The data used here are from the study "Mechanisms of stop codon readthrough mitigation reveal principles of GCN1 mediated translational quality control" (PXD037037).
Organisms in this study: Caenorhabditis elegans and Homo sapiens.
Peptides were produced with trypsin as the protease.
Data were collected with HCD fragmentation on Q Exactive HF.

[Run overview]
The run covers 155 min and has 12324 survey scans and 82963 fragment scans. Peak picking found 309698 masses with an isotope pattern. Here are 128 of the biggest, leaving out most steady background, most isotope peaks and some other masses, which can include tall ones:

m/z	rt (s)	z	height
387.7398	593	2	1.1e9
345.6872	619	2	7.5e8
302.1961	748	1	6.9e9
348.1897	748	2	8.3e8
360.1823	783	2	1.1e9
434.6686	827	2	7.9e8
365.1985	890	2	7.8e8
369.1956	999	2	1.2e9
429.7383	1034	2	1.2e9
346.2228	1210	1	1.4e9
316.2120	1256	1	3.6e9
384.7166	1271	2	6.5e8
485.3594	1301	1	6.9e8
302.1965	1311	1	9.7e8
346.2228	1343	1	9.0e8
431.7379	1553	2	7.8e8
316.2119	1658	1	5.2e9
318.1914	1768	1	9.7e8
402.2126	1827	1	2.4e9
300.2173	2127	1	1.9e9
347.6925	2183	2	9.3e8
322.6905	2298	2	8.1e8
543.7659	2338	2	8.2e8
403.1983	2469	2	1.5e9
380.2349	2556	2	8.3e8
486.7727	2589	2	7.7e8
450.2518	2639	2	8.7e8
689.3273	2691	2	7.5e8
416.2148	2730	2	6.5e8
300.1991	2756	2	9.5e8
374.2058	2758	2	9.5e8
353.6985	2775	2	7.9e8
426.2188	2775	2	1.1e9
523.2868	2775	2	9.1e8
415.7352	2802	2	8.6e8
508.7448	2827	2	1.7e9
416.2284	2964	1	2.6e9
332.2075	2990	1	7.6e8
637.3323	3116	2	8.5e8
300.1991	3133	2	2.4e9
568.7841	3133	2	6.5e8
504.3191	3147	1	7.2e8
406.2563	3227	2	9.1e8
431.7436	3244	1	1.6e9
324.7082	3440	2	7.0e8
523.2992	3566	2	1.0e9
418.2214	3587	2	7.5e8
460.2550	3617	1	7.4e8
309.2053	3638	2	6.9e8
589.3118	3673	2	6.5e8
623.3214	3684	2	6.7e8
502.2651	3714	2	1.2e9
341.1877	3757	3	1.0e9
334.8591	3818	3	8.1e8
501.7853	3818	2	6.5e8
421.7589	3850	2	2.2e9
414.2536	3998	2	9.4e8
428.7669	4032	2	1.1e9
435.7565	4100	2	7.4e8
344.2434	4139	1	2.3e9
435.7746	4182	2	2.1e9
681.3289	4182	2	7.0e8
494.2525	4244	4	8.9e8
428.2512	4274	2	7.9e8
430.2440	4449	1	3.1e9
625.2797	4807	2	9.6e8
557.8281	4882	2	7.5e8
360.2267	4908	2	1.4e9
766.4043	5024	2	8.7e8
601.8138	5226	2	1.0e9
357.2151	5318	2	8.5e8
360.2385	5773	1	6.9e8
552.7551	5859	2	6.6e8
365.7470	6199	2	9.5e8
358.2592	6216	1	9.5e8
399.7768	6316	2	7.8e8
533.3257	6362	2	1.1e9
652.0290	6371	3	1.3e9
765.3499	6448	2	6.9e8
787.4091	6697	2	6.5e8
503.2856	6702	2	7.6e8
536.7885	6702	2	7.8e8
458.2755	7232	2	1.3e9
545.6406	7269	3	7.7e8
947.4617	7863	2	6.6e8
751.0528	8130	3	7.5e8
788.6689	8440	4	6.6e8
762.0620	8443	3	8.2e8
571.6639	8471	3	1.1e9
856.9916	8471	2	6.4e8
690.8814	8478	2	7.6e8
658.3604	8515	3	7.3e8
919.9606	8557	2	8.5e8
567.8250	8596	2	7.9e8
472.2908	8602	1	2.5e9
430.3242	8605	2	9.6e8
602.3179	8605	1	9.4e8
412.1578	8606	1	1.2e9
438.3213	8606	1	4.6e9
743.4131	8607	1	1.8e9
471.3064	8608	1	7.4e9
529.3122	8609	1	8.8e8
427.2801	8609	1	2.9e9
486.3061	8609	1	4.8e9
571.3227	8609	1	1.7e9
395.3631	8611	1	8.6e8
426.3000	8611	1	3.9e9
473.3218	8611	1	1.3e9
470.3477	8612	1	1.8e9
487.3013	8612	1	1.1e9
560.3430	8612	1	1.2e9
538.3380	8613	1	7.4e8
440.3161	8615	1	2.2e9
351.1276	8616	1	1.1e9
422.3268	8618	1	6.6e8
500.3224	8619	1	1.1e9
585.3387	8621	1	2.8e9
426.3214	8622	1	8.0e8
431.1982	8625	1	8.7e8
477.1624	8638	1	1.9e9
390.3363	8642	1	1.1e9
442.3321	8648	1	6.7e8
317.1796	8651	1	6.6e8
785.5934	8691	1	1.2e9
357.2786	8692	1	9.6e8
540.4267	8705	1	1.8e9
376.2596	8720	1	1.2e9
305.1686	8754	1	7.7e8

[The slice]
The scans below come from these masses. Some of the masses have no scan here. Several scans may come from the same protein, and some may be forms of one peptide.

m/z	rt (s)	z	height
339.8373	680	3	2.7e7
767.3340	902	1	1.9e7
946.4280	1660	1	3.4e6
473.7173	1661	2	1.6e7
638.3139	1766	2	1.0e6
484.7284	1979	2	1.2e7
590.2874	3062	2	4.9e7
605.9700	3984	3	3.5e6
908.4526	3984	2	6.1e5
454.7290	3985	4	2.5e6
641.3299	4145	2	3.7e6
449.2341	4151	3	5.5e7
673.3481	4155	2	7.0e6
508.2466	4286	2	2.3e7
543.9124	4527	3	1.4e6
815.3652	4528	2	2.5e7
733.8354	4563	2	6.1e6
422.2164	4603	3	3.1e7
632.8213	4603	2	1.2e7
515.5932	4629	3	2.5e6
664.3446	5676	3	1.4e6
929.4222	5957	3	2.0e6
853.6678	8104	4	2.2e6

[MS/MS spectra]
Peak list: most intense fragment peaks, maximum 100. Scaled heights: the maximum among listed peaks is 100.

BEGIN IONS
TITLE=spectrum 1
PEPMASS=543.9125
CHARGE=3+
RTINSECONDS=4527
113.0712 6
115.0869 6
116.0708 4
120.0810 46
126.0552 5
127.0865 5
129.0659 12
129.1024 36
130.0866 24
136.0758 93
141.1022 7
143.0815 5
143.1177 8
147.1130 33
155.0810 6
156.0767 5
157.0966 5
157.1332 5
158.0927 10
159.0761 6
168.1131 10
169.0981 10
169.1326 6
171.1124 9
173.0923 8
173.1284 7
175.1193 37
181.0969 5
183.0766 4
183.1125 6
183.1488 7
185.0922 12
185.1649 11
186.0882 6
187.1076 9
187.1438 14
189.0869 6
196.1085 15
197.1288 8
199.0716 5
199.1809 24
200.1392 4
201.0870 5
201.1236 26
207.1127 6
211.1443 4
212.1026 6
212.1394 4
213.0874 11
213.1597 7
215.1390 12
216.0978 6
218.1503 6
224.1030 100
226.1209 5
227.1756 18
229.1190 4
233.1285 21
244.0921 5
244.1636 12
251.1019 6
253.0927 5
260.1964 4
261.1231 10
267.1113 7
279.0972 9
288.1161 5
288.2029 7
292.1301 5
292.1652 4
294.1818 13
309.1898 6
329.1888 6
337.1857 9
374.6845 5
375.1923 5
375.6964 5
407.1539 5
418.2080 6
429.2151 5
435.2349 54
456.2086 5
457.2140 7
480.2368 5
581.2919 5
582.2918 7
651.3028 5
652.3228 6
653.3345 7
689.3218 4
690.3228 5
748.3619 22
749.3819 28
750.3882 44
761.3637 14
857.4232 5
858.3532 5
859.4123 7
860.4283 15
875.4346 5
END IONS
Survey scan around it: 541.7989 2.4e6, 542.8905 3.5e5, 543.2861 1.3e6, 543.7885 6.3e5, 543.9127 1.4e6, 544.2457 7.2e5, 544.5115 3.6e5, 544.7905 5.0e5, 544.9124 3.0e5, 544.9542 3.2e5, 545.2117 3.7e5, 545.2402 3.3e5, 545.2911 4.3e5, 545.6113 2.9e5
Sequence: GAYDPYSQPTDPYR, almost certain
Ions assigned: 175.1193 is y1, 435.2349 is y3, 651.3028 is y5, 748.3619 is y6, 374.6845 is y6++, 129.0659 is b2, 292.1301 is b3, 407.1539 is b4, 158.0927 is y1-NH3, 418.2080 is y3-NH3, 136.0758 is imm(Y)

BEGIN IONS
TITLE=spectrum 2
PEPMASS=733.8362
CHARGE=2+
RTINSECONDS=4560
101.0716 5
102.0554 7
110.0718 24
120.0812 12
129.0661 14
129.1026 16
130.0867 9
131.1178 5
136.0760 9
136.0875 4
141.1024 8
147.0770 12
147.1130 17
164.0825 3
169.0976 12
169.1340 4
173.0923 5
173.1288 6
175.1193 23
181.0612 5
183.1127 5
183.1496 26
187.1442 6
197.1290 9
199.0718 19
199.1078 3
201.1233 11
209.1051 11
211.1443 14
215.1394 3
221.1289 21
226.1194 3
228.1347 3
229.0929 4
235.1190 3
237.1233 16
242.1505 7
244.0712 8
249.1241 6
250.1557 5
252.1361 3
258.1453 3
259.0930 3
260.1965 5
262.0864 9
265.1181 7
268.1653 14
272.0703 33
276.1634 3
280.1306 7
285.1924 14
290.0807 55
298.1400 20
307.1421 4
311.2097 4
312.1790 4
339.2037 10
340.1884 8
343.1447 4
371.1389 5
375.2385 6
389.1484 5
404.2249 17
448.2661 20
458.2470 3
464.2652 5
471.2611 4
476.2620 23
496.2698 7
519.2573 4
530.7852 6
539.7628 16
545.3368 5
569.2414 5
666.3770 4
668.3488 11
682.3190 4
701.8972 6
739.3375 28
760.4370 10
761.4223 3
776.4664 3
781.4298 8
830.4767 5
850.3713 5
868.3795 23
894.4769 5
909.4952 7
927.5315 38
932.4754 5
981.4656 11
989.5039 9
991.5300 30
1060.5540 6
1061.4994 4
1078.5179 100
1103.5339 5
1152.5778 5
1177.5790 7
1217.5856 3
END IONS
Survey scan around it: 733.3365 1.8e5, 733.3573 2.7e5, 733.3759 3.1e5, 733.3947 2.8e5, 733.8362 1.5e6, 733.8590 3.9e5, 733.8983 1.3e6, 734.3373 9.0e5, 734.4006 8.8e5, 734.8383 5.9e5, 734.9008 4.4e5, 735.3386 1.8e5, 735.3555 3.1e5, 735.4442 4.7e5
Sequence: EC(+57.02)VPLEGYDQTR, almost certain
Ions assigned: 175.1193 is y1, 276.1634 is y2, 404.2249 is y3, 519.2573 is y4, 682.3190 is y5, 739.3375 is y6, 868.3795 is y7, 981.4656 is y8, 1078.5179 is y9, 539.7628 is y9++, 1177.5790 is y10, 290.0807 is b2, 389.1484 is b3, 850.3713 is y7-H2O, 1061.4994 is y9-NH3, 272.0703 is b2-H2O, 371.1389 is b3-H2O, 102.0554 is a1, 262.0864 is a2, 340.1884 is int PLE, 101.0716 is imm(Q), 136.0760 is imm(Y)
Probably mixed in: APVAHPPYINM(+15.99)IK (2+, m/z 733.90): 147.1130 is y1, 169.0976 is b2, 260.1965 is y2, 268.1653 is b3, 339.2037 is b4, 476.2620 is b5, 894.4769 is y7, 991.5300 is y8, 1060.5540 is b10

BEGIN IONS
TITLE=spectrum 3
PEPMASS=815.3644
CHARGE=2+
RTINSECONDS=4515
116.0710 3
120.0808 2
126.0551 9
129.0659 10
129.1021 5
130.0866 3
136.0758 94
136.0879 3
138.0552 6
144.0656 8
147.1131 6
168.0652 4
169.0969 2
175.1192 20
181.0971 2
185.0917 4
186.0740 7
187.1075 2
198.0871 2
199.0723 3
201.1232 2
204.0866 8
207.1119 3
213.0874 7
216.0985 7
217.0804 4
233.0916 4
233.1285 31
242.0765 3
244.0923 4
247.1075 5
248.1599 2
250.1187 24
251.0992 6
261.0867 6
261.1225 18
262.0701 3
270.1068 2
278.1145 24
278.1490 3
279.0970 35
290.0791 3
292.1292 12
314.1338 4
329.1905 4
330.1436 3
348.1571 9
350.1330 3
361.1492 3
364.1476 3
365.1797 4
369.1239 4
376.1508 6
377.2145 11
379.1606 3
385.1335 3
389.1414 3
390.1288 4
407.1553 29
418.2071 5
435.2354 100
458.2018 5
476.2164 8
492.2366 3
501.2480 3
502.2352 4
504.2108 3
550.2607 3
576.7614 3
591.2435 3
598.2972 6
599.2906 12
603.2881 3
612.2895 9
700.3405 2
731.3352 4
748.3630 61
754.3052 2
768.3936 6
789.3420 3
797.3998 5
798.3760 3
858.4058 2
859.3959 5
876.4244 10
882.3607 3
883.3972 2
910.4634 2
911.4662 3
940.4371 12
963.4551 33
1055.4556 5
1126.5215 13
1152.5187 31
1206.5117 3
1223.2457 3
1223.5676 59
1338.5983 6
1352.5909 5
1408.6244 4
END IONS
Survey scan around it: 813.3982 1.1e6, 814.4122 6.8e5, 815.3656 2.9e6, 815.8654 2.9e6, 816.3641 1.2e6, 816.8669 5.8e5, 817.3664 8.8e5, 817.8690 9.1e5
Same neutral mass as scan 1, in a different charge state and at about the same time. Recurring here: scan 1's b2, b3, b4, y1, y3 and y6.
Sequence: GAYDPYSQPTDPYR, almost certain
Ions assigned: 175.1192 is y1, 435.2354 is y3, 550.2607 is y4, 748.3630 is y6, 876.4244 is y7, 963.4551 is y8, 1126.5215 is y9, 1223.5676 is y10, 612.2895 is y10++, 1338.5983 is y11, 129.0659 is b2, 292.1292 is b3, 407.1553 is b4, 504.2108 is b5, 754.3052 is b7, 882.3607 is b8, 418.2071 is y3-NH3, 731.3352 is y6-NH3, 858.4058 is y7-H2O, 859.3959 is y7-NH3, 603.2881 is y10-H2O++, 389.1414 is b4-H2O, 379.1606 is a4, 476.2164 is a5, 185.0917 is int DP-CO, 198.0871 is int SQ-H2O, 199.0723 is int TD-H2O, 213.0874 is int DP, 216.0985 is int SQ, 217.0804 is int TD, 233.1285 is int PY-CO, 261.1225 is int PY, 279.0970 is int YD, 314.1338 is int PTD, 330.1436 is int PYS-H2O, 348.1571 is int PYS, 350.1330 is int AYD, 376.1508 is int YDP, 136.0758 is imm(Y)

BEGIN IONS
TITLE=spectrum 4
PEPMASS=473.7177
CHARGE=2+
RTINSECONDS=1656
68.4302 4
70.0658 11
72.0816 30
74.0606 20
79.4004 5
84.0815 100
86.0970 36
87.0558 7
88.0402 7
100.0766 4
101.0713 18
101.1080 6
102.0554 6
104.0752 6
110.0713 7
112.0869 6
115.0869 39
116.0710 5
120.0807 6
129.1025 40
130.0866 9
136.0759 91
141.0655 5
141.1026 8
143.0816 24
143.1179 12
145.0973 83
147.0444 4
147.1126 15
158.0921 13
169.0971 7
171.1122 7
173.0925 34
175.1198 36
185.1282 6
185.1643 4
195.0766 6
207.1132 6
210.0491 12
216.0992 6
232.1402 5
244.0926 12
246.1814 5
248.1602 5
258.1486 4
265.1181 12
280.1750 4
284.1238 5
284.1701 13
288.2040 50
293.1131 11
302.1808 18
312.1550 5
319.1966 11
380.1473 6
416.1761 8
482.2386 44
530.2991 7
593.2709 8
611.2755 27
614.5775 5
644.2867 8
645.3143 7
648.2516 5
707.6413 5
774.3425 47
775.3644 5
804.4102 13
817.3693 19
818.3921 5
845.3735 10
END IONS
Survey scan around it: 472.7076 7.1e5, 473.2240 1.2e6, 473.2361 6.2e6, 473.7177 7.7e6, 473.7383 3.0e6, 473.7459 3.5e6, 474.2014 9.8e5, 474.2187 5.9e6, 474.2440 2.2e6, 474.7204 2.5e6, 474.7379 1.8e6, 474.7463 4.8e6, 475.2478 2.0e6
Sequence: TAYESYGR, almost certain
Ions assigned: 175.1198 is y1, 232.1402 is y2, 482.2386 is y4, 611.2755 is y5, 774.3425 is y6, 845.3735 is y7, 173.0925 is b2, 158.0921 is y1-NH3, 593.2709 is y5-H2O, 74.0606 is a1, 145.0973 is a2, 380.1473 is int YES, 102.0554 is imm(E), 112.0869 is imm(R-NH3), 136.0759 is imm(Y)

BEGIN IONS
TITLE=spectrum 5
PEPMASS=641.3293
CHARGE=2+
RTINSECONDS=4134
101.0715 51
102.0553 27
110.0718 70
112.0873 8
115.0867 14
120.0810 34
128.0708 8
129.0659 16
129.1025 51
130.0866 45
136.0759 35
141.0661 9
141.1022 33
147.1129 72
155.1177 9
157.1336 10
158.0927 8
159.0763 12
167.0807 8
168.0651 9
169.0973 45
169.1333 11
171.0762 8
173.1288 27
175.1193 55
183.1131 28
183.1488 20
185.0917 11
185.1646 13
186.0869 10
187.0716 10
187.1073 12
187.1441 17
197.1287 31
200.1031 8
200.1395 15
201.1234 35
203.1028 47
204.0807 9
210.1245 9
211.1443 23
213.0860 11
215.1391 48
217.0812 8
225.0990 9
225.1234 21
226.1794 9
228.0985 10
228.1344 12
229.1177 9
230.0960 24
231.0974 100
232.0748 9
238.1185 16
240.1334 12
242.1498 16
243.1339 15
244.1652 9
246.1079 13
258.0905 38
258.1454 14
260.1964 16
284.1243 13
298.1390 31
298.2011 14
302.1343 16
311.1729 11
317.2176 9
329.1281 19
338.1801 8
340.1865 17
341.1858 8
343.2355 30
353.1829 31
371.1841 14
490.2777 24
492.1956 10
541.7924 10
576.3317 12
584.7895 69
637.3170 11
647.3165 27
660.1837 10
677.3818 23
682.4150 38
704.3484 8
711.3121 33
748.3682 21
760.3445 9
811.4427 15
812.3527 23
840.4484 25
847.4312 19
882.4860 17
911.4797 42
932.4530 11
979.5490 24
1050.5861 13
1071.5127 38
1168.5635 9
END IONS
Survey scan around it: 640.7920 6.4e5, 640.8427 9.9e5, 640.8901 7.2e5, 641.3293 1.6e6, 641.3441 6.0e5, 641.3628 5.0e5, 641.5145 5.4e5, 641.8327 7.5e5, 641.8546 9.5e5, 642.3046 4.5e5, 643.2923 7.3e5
Sequence: IPC(+57.02)AYTGTTGIK, almost certain
Ions assigned: 147.1129 is y1, 260.1964 is y2, 317.2176 is y3, 576.3317 is y6, 677.3818 is y7, 840.4484 is y8, 911.4797 is y9, 1071.5127 is y10, 1168.5635 is y11, 584.7895 is y11++, 211.1443 is b2, 129.1025 is y1-H2O, 130.0866 is y1-NH3, 183.1488 is a2, 329.1281 is int PC(+57.02)A, 136.0759 is imm(Y)

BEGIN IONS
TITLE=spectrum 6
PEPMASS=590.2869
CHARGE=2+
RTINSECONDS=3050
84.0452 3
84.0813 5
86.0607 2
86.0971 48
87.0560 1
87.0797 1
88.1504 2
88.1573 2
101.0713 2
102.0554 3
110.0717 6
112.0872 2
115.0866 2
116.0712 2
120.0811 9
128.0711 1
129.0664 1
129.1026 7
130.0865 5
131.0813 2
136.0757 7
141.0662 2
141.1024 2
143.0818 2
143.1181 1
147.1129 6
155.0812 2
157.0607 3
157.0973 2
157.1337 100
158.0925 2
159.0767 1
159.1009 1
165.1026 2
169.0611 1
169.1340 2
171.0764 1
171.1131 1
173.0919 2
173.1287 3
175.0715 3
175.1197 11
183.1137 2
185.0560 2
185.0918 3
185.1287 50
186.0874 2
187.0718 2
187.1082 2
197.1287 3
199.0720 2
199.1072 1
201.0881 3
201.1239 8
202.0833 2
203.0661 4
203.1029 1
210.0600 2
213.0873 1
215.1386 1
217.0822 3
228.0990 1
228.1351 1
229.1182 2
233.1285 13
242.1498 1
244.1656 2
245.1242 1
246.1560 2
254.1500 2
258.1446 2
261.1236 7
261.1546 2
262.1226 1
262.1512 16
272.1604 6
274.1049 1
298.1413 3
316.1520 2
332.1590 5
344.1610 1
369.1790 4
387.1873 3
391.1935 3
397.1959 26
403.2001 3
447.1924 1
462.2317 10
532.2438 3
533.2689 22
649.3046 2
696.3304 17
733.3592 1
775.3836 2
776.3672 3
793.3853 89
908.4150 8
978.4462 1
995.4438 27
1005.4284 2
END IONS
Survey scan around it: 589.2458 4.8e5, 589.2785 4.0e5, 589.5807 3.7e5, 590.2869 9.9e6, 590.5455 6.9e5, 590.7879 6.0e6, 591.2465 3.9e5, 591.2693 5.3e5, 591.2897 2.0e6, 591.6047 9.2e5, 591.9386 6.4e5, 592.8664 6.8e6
Sequence: ALSDPYAAESR, almost certain
Ions assigned: 175.1197 is y1, 262.1512 is y2, 391.1935 is y3, 462.2317 is y4, 533.2689 is y5, 696.3304 is y6, 793.3853 is y7, 397.1959 is y7++, 908.4150 is y8, 995.4438 is y9, 185.1287 is b2, 272.1604 is b3, 387.1873 is b4, 158.0925 is y1-NH3, 245.1242 is y2-NH3, 254.1500 is b3-H2O, 369.1790 is b4-H2O, 157.1337 is a2, 244.1656 is a3, 115.0866 is int AA-CO, 143.0818 is int AA, 173.0919 is int AE-CO, 173.1287 is int LS-CO, 175.0715 is int SD-CO, 183.1137 is int LS-H2O, 185.0560 is int SD-H2O, 185.0918 is int DP-CO, 199.0720 is int ES-H2O, 201.0881 is int AE, 201.1239 is int LS, 203.0661 is int SD, 213.0873 is int DP, 217.0822 is int ES, 233.1285 is int PY-CO, 261.1236 is int PY, 298.1413 is int LSD-H2O, 316.1520 is int LSD, 332.1590 is int PYA, 403.2001 is int PYAA, 532.2438 is int PYAAE, 84.0452 is imm(E-H2O), 86.0971 is imm(L/I), 102.0554 is imm(E), 112.0872 is imm(R-NH3), 136.0757 is imm(Y)

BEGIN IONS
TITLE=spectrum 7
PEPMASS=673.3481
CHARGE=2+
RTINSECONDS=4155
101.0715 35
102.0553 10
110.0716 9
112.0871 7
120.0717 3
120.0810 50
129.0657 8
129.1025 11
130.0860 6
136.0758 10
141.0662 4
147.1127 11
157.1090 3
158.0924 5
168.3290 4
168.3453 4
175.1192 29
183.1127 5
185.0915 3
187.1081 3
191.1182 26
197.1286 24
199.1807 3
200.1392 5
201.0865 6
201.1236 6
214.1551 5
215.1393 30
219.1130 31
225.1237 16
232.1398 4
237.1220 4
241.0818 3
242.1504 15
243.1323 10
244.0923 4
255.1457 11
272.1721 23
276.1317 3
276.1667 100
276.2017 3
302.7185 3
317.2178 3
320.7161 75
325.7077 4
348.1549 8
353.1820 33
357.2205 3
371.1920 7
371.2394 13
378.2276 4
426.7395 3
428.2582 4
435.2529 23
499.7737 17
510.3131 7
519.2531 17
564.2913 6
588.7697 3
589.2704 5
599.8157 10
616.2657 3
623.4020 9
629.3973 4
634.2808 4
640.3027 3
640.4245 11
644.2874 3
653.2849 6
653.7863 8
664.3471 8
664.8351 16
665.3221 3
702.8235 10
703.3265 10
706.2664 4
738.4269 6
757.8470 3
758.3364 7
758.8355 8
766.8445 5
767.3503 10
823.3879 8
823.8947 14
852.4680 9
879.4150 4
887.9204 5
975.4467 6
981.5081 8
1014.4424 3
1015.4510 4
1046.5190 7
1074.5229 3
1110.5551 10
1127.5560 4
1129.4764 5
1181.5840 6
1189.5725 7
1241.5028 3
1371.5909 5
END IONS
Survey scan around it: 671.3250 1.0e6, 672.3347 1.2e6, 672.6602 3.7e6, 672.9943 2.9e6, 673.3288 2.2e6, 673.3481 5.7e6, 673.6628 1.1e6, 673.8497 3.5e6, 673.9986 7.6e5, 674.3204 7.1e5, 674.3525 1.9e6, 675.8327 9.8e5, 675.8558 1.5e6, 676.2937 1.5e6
Sequence: FAEENDLRVPR, almost certain
Ions assigned: 175.1192 is y1, 272.1721 is y2, 371.2394 is y3, 640.4245 is y5, 320.7161 is y5++, 378.2276 is y6++, 435.2529 is y7++, 499.7737 is y8++, 564.2913 is y9++, 599.8157 is y10++, 219.1130 is b2, 348.1549 is b3, 706.2664 is b6, 975.4467 is b8, 1074.5229 is b9, 157.1090 is y1-H2O, 158.0924 is y1-NH3, 255.1457 is y2-NH3, 510.3131 is y4-NH3, 623.4020 is y5-NH3, 738.4269 is y6-NH3, 852.4680 is y7-NH3, 426.7395 is y7-NH3++, 981.5081 is y8-NH3, 1110.5551 is y9-NH3, 1181.5840 is y10-NH3, 191.1182 is a2, 1046.5190 is a9, 664.3471 is precursor-H2O++, 664.8351 is precursor-NH3++, 197.1286 is int VP, 201.0865 is int AE, 244.0923 is int EN, 102.0553 is imm(E), 112.0871 is imm(R-NH3), 120.0810 is imm(F)

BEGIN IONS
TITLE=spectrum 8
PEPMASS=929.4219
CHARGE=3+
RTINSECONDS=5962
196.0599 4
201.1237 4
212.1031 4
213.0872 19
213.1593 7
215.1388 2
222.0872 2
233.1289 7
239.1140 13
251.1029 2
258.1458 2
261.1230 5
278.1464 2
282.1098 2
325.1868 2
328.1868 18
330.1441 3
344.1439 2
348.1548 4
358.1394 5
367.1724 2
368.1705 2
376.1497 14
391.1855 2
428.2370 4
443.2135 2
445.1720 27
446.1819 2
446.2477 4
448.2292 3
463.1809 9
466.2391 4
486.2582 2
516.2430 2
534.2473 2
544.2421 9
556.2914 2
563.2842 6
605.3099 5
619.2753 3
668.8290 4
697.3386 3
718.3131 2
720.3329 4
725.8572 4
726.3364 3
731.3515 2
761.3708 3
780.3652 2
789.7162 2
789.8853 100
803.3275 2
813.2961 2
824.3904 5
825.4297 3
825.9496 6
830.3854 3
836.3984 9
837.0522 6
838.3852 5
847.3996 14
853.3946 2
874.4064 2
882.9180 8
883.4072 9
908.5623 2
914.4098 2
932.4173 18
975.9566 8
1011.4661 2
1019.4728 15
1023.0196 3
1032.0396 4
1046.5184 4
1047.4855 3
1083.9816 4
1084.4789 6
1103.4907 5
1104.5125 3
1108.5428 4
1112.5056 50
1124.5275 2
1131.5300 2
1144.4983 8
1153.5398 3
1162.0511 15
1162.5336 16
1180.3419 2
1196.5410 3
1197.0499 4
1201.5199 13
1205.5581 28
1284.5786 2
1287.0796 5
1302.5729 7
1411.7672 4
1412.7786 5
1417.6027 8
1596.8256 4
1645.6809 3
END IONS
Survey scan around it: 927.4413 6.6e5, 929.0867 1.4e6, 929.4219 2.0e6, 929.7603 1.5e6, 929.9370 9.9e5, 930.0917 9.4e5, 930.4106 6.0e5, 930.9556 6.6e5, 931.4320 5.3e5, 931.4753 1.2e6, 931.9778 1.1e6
Sequence: DPYSVGESWAN(+0.98)GAGGPGGPPPVSSDRDR via the M+1 peak, highly likely
Ions assigned: 446.2477 is y3, 368.1705 is y6++, 466.2391 is y8++, 563.2842 is y10++, 668.8290 is y13++, 697.3386 is y14++, 725.8572 is y15++, 761.3708 is y16++, 789.8853 is y17++, 847.3996 is y18++, 882.9180 is y19++, 975.9566 is y20++, 1019.4728 is y21++, 1083.9816 is y22++, 1112.5056 is y23++, 1162.0511 is y24++, 1205.5581 is y25++, 1287.0796 is y26++, 213.0872 is b2, 376.1497 is b3, 463.1809 is b4, 619.2753 is b6, 428.2370 is y3-H2O, 718.3131 is y6-NH3, 1011.4661 is y9-NH3, 1108.5428 is y10-NH3, 838.3852 is y18-H2O++, 874.4064 is y19-NH3++, 1103.4907 is y23-H2O++, 1153.5398 is y24-NH3++, 1196.5410 is y25-H2O++, 1197.0499 is y25-NH3++, 358.1394 is b3-H2O, 445.1720 is b4-H2O, 544.2421 is b5-H2O, 348.1548 is a3, 212.1031 is int GGP, 233.1289 is int PY-CO, 251.1029 is int YS, 261.1230 is int PY, 1084.4789 is y22++ isotope

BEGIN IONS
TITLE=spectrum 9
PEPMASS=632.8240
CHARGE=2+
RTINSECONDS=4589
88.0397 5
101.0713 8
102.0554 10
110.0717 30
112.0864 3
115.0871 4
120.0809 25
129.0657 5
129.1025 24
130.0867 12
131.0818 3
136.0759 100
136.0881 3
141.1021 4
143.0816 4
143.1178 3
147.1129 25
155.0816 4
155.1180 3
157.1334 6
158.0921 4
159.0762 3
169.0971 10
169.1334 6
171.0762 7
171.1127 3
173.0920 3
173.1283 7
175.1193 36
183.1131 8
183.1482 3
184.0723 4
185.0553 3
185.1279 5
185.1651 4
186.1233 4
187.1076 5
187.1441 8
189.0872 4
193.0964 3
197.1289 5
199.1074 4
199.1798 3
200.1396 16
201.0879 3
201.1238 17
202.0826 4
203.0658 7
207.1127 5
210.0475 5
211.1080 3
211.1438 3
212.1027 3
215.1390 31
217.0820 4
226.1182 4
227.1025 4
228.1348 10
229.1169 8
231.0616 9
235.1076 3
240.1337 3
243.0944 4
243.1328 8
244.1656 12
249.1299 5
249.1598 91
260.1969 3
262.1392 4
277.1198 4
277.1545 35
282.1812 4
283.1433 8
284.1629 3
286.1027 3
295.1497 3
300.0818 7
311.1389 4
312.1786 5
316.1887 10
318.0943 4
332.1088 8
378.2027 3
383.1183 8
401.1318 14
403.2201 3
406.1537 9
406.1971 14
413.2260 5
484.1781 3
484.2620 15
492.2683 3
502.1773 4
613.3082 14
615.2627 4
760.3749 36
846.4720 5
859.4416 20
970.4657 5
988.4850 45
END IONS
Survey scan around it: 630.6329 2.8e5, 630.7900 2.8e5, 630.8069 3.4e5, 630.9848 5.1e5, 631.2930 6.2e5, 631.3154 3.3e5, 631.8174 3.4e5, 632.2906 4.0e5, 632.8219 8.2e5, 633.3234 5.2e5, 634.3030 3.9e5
Sequence: YIEVFEATHR, almost certain
Ions assigned: 175.1193 is y1, 312.1786 is y2, 413.2260 is y3, 484.2620 is y4, 613.3082 is y5, 760.3749 is y6, 859.4416 is y7, 988.4850 is y8, 277.1545 is b2, 406.1971 is b3, 158.0921 is y1-NH3, 295.1497 is y2-NH3, 970.4657 is y8-H2O, 249.1598 is a2, 378.2027 is a3, 155.0816 is int AT-H2O, 173.0920 is int AT, 201.0879 is int EA, 201.1238 is int EV-CO, 211.1080 is int EV-H2O, 215.1390 is int IE-CO, 229.1169 is int EV, 243.1328 is int IE, 277.1198 is int FE, 102.0554 is imm(E), 110.0717 is imm(H), 112.0864 is imm(R-NH3), 120.0809 is imm(F), 136.0759 is imm(Y)

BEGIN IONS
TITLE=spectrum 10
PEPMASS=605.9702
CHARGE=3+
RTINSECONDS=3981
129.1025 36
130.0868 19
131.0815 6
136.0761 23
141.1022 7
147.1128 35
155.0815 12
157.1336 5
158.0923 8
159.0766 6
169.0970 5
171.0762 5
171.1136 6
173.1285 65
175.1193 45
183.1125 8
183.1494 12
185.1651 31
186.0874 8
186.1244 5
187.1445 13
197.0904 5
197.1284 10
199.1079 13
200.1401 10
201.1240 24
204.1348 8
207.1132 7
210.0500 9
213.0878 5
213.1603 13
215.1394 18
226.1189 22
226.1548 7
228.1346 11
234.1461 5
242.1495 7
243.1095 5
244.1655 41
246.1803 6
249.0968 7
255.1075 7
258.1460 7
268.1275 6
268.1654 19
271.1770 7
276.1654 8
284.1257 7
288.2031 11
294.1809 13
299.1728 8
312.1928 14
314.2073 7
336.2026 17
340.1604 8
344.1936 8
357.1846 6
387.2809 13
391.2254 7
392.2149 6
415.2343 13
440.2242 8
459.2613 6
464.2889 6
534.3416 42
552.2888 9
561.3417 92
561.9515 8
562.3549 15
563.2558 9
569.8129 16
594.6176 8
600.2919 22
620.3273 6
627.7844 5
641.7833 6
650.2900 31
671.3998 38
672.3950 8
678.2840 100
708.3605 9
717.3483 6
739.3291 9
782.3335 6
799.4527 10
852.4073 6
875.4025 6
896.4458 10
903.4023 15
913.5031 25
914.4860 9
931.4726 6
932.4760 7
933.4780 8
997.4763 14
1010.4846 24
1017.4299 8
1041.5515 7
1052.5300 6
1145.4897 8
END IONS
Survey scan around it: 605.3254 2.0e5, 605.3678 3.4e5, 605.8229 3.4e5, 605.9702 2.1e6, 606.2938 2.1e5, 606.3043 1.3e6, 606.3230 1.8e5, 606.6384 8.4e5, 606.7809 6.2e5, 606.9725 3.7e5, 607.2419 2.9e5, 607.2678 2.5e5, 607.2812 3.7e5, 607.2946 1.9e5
Sequence: DRDYGAPQNQHFVLR, almost certain
Ions assigned: 175.1193 is y1, 288.2031 is y2, 534.3416 is y4, 671.3998 is y5, 336.2026 is y5++, 799.4527 is y6, 913.5031 is y7, 1041.5515 is y8, 569.8129 is y9++, 678.2840 is b6, 903.4023 is b8, 1017.4299 is b9, 1145.4897 is b10, 641.7833 is b11++, 158.0923 is y1-NH3, 271.1770 is y2-NH3, 255.1075 is b2-NH3, 650.2900 is a6, 875.4025 is a8, 600.2919 is precursor-NH3+++, 226.1189 is int GAP, 340.1604 is int PQN, 136.0761 is imm(Y)

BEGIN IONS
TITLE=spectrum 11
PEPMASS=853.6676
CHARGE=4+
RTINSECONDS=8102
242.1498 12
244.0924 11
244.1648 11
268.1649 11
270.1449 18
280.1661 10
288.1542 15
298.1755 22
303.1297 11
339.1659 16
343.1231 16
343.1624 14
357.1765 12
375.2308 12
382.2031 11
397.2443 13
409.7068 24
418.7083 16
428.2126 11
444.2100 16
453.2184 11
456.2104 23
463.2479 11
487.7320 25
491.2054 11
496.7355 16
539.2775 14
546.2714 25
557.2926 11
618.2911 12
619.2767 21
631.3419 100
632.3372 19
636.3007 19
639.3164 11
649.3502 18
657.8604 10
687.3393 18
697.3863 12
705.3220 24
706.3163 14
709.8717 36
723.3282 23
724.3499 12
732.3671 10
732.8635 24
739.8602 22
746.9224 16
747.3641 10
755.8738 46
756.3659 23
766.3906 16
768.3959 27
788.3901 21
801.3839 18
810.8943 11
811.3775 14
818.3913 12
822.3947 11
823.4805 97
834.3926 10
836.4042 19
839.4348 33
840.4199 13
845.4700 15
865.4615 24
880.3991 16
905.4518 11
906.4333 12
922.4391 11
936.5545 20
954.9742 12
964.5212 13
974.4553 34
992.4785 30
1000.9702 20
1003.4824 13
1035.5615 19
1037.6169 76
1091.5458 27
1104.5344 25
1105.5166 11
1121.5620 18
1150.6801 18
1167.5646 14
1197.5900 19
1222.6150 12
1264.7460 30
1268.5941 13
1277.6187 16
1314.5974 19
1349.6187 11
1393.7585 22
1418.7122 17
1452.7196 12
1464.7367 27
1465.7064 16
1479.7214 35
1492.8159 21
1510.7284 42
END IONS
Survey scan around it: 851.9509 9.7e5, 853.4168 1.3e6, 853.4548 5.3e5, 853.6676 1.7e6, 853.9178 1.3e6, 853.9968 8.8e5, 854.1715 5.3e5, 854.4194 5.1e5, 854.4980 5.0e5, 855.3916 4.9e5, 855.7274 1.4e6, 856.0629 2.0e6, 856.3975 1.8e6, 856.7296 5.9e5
Sequence: none found

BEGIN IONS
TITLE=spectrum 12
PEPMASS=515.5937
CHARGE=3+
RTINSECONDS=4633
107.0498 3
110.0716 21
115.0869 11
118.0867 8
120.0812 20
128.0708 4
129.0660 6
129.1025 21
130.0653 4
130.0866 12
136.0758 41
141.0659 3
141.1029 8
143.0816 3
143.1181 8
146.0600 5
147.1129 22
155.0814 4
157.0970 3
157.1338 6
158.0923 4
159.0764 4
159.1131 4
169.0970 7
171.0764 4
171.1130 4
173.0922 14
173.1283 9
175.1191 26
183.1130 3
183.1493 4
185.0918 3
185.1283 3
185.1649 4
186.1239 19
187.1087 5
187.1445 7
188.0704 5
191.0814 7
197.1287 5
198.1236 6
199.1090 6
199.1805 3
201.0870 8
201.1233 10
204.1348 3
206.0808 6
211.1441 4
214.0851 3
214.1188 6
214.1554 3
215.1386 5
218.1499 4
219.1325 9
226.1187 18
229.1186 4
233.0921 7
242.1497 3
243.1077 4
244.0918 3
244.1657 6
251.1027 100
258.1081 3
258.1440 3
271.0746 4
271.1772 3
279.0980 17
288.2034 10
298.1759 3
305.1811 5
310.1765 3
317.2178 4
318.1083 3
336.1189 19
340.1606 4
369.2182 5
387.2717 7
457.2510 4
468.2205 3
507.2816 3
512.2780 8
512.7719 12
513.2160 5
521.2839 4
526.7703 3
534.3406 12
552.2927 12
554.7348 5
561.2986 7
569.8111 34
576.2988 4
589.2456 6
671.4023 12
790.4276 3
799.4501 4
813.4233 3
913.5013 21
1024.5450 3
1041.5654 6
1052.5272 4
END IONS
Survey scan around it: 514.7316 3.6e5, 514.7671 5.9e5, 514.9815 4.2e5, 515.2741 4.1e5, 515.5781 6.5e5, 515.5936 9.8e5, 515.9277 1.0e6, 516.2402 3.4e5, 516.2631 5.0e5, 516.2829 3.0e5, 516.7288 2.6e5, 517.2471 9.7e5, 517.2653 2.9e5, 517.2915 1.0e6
Against scan 10, the neutral mass is about 271.13 Da lighter. Recurring here: scan 10's y1, y2, y4, y5, y7, y8 and y9++.
Sequence: DYGAPQNQHFVLR, almost certain
Ions assigned: 175.1191 is y1, 288.2034 is y2, 387.2717 is y3, 534.3406 is y4, 671.4023 is y5, 913.5013 is y7, 457.2510 is y7++, 1041.5654 is y8, 521.2839 is y8++, 569.8111 is y9++, 279.0980 is b2, 336.1189 is b3, 158.0923 is y1-NH3, 271.1772 is y2-NH3, 512.7719 is y8-NH3++, 561.2986 is y9-NH3++, 318.1083 is b3-H2O, 251.1027 is a2, 129.0660 is int GA, 141.1029 is int AP-CO, 169.0970 is int AP, 198.1236 is int PQ-CO, 226.1187 is int PQ, 243.1077 is int QN, 340.1606 is int PQN, 468.2205 is int PQNQ, 110.0716 is imm(H), 120.0812 is imm(F), 136.0758 is imm(Y)

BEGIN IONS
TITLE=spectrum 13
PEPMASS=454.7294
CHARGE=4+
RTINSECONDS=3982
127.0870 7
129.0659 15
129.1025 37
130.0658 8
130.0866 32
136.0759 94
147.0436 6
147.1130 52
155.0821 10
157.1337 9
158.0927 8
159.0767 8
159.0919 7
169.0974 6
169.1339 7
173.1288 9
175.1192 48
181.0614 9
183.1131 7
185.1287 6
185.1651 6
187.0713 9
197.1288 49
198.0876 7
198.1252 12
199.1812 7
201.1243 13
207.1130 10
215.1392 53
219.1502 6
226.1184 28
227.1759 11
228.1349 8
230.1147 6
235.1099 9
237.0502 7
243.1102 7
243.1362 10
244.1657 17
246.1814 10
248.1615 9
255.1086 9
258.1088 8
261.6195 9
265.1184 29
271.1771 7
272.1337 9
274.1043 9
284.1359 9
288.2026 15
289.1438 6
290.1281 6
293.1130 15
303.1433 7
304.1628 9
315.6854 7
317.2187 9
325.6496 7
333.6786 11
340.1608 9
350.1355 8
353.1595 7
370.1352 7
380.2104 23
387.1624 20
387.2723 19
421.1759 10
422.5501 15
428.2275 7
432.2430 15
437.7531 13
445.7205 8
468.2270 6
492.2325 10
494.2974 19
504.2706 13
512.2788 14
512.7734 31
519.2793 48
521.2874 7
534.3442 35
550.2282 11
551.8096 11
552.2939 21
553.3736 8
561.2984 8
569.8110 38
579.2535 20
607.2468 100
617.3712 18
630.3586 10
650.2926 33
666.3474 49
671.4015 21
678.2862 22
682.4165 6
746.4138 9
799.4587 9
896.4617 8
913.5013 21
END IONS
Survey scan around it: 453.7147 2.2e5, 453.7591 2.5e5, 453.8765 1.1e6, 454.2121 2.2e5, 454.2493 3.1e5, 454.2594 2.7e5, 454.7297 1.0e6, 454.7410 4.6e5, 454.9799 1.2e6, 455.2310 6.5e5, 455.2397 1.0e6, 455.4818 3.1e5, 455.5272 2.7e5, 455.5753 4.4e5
The same neutral mass as scan 10, in a different charge state and at about the same time. Shared peaks include that scan's b6, y1, y2, y4, y5, y6, y7 and y9++.
Sequence: DRDYGAPQNQHFVLR, almost certain
Ions assigned: 175.1192 is y1, 288.2026 is y2, 387.2723 is y3, 534.3442 is y4, 671.4015 is y5, 799.4587 is y6, 913.5013 is y7, 521.2874 is y8++, 569.8110 is y9++, 380.2104 is y9+++, 272.1337 is b2, 387.1624 is b3, 550.2282 is b4, 607.2468 is b5, 678.2862 is b6, 158.0927 is y1-NH3, 271.1771 is y2-NH3, 512.7734 is y8-NH3++, 561.2984 is y9-NH3++, 255.1086 is b2-NH3, 370.1352 is b3-NH3, 579.2535 is a5, 650.2926 is a6, 226.1184 is int GAP, 340.1608 is int PQN, 136.0759 is imm(Y)

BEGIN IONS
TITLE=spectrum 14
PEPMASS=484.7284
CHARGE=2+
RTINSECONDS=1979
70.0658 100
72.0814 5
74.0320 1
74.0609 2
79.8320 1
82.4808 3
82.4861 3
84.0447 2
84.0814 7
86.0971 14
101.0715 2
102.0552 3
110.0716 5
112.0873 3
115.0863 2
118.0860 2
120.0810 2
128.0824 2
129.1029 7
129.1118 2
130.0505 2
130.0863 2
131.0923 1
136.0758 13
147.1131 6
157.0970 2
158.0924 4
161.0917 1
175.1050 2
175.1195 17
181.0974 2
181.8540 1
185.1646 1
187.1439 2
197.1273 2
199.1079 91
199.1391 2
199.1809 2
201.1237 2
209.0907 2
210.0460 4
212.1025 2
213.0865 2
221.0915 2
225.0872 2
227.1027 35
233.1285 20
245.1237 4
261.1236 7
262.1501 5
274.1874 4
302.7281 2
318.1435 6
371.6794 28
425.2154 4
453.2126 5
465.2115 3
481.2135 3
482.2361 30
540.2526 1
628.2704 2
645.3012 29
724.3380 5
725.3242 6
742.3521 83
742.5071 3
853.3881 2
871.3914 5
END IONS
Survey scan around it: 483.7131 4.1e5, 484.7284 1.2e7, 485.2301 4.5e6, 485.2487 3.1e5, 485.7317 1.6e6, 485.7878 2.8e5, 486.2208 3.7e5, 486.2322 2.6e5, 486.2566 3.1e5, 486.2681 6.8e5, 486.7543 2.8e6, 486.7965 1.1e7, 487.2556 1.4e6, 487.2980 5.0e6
Sequence: PEPYGYSR, almost certain
Ions assigned: 175.1195 is y1, 262.1501 is y2, 425.2154 is y3, 482.2361 is y4, 645.3012 is y5, 742.3521 is y6, 371.6794 is y6++, 871.3914 is y7, 227.1027 is b2, 158.0924 is y1-NH3, 245.1237 is y2-NH3, 465.2115 is y4-NH3, 628.2704 is y5-NH3, 724.3380 is y6-H2O, 725.3242 is y6-NH3, 853.3881 is y7-H2O, 209.0907 is b2-H2O, 199.1079 is a2, 221.0915 is int YG, 233.1285 is int PY-CO, 261.1236 is int PY, 318.1435 is int PYG, 70.0658 is imm(P), 84.0447 is imm(E-H2O), 102.0552 is imm(E), 112.0873 is imm(R-NH3), 129.1118 is imm(R), 136.0758 is imm(Y)

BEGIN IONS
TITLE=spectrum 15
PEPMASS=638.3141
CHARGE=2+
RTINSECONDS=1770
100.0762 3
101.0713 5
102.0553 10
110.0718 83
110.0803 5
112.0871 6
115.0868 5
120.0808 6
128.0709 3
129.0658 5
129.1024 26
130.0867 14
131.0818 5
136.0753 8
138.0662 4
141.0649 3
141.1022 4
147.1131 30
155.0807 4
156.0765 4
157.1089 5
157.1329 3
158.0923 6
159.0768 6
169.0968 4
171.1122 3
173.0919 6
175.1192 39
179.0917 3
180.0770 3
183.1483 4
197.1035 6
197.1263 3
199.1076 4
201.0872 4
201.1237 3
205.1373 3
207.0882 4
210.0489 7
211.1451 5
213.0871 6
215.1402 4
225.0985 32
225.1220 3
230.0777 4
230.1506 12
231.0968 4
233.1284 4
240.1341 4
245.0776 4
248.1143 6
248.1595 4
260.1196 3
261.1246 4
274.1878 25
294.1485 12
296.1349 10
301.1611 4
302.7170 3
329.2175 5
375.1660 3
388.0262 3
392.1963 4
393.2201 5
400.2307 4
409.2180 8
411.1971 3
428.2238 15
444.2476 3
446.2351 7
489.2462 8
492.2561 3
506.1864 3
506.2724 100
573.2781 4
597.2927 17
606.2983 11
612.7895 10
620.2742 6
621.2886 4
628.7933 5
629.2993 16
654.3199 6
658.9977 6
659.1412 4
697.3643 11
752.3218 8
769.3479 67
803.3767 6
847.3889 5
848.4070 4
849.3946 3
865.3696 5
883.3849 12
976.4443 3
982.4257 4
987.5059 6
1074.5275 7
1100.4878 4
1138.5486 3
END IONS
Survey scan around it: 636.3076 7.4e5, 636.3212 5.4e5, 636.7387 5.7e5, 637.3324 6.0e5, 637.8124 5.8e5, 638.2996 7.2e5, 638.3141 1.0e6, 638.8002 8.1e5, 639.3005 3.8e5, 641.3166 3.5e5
Sequence: RAAEPEDPYAR via the M+1 peak, almost certain
Ions assigned: 175.1192 is y1, 409.2180 is y3, 506.2724 is y4, 621.2886 is y5, 847.3889 is y7, 976.4443 is y8, 428.2238 is b4, 654.3199 is b6, 769.3479 is b7, 1100.4878 is b10, 157.1089 is y1-H2O, 158.0923 is y1-NH3, 392.1963 is y3-NH3, 489.2462 is y4-NH3, 411.1971 is b4-NH3, 752.3218 is b7-NH3, 400.2307 is a4, 628.7933 is precursor-H2O++, 629.2993 is precursor-NH3++, 102.0553 is imm(E), 112.0871 is imm(R-NH3), 136.0753 is imm(Y)

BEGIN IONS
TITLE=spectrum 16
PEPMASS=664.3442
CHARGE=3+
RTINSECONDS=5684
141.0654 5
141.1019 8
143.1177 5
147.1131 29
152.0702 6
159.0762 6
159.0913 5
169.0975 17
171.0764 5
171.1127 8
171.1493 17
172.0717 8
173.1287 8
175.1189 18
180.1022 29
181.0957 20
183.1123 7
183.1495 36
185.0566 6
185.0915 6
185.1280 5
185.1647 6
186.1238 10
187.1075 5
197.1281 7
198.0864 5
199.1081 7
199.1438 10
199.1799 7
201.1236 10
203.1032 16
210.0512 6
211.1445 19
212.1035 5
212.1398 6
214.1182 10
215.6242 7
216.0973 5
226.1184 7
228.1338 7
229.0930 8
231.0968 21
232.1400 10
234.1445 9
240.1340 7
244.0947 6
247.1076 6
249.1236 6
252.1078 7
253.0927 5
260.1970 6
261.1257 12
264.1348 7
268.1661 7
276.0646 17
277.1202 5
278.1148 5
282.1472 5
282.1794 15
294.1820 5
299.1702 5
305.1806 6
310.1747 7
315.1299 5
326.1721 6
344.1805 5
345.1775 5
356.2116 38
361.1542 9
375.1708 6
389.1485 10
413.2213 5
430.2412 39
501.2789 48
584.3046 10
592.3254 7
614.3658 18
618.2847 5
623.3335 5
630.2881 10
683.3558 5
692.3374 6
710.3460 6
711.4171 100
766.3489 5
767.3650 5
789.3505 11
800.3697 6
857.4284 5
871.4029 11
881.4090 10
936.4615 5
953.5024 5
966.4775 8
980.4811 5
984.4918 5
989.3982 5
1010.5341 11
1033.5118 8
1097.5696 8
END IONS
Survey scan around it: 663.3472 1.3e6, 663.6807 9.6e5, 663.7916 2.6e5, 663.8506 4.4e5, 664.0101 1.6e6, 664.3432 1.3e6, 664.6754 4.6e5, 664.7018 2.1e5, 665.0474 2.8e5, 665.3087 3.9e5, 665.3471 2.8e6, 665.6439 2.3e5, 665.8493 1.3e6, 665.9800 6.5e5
Sequence: GGSGGPPSIGGGVGGGGAPLAPTGR via the M+1 peak, highly likely
Ions assigned: 175.1189 is y1, 232.1400 is y2, 430.2412 is y4, 215.6242 is y4++, 501.2789 is y5, 614.3658 is y6, 711.4171 is y7, 356.2116 is y7++, 1010.5341 is y12, 710.3460 is b9, 767.3650 is b10, 881.4090 is b12, 980.4811 is b13, 299.1702 is y6-NH3++, 692.3374 is b9-H2O, 172.0717 is int GGG, 212.1035 is int GGP, 214.1182 is int GGV, 226.1184 is int GAP, 228.1338 is int IGG, 229.0930 is int GGGG, 264.1348 is int PPS-H2O, 282.1472 is int PPS, 282.1794 is int APL

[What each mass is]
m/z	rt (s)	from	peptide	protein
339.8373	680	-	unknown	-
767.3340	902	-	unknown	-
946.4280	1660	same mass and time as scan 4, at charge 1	TAYESYGR	hrpf-1
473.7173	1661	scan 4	TAYESYGR	hrpf-1
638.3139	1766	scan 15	RAAEPEDPYAR via the M+1 peak	hrpf-1
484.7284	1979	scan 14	PEPYGYSR	hrpf-1
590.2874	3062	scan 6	ALSDPYAAESR	hrpf-1
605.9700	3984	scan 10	DRDYGAPQNQHFVLR	hrpf-1
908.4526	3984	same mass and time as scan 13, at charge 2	DRDYGAPQNQHFVLR	hrpf-1
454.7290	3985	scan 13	DRDYGAPQNQHFVLR	hrpf-1
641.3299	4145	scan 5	IPC(+57.02)AYTGTTGIK	faah-2
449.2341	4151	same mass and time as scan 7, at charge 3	FAEENDLRVPR	hrpf-1
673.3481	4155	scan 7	FAEENDLRVPR	hrpf-1
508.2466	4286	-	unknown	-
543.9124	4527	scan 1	GAYDPYSQPTDPYR	hrpf-1
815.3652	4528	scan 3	GAYDPYSQPTDPYR	hrpf-1
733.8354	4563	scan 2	EC(+57.02)VPLEGYDQTR	faah-2
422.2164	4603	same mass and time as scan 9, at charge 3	YIEVFEATHR	hrpf-1
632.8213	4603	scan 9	YIEVFEATHR	hrpf-1
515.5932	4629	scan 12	DYGAPQNQHFVLR	hrpf-1
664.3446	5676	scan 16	GGSGGPPSIGGGVGGGGAPLAPTGR via the M+1 peak	hrpf-1
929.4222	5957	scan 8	DPYSVGESWAN(+0.98)GAGGPGGPPPVSSDRDR via the M+1 peak	hrpf-1
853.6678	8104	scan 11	unknown	-

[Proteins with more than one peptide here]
- Scans 1, 3, 4, 6, 7, 8, 9, 10, 12, 13, 14, 15 and 16: 11 peptides of RRM domain-containing protein (hrpf-1, Q9BIB7). These scans cover residues 192-201, 206-216, 232-245, 252-262, 308-315, 340-350, 365-417 and 452-474 of its 549 residues.
- Scans 2 and 5: 2 peptides of fatty acid amide hydrolase (faah-2, Q17447). These scans cover residues 141-152 and 242-253 of its 571 residues.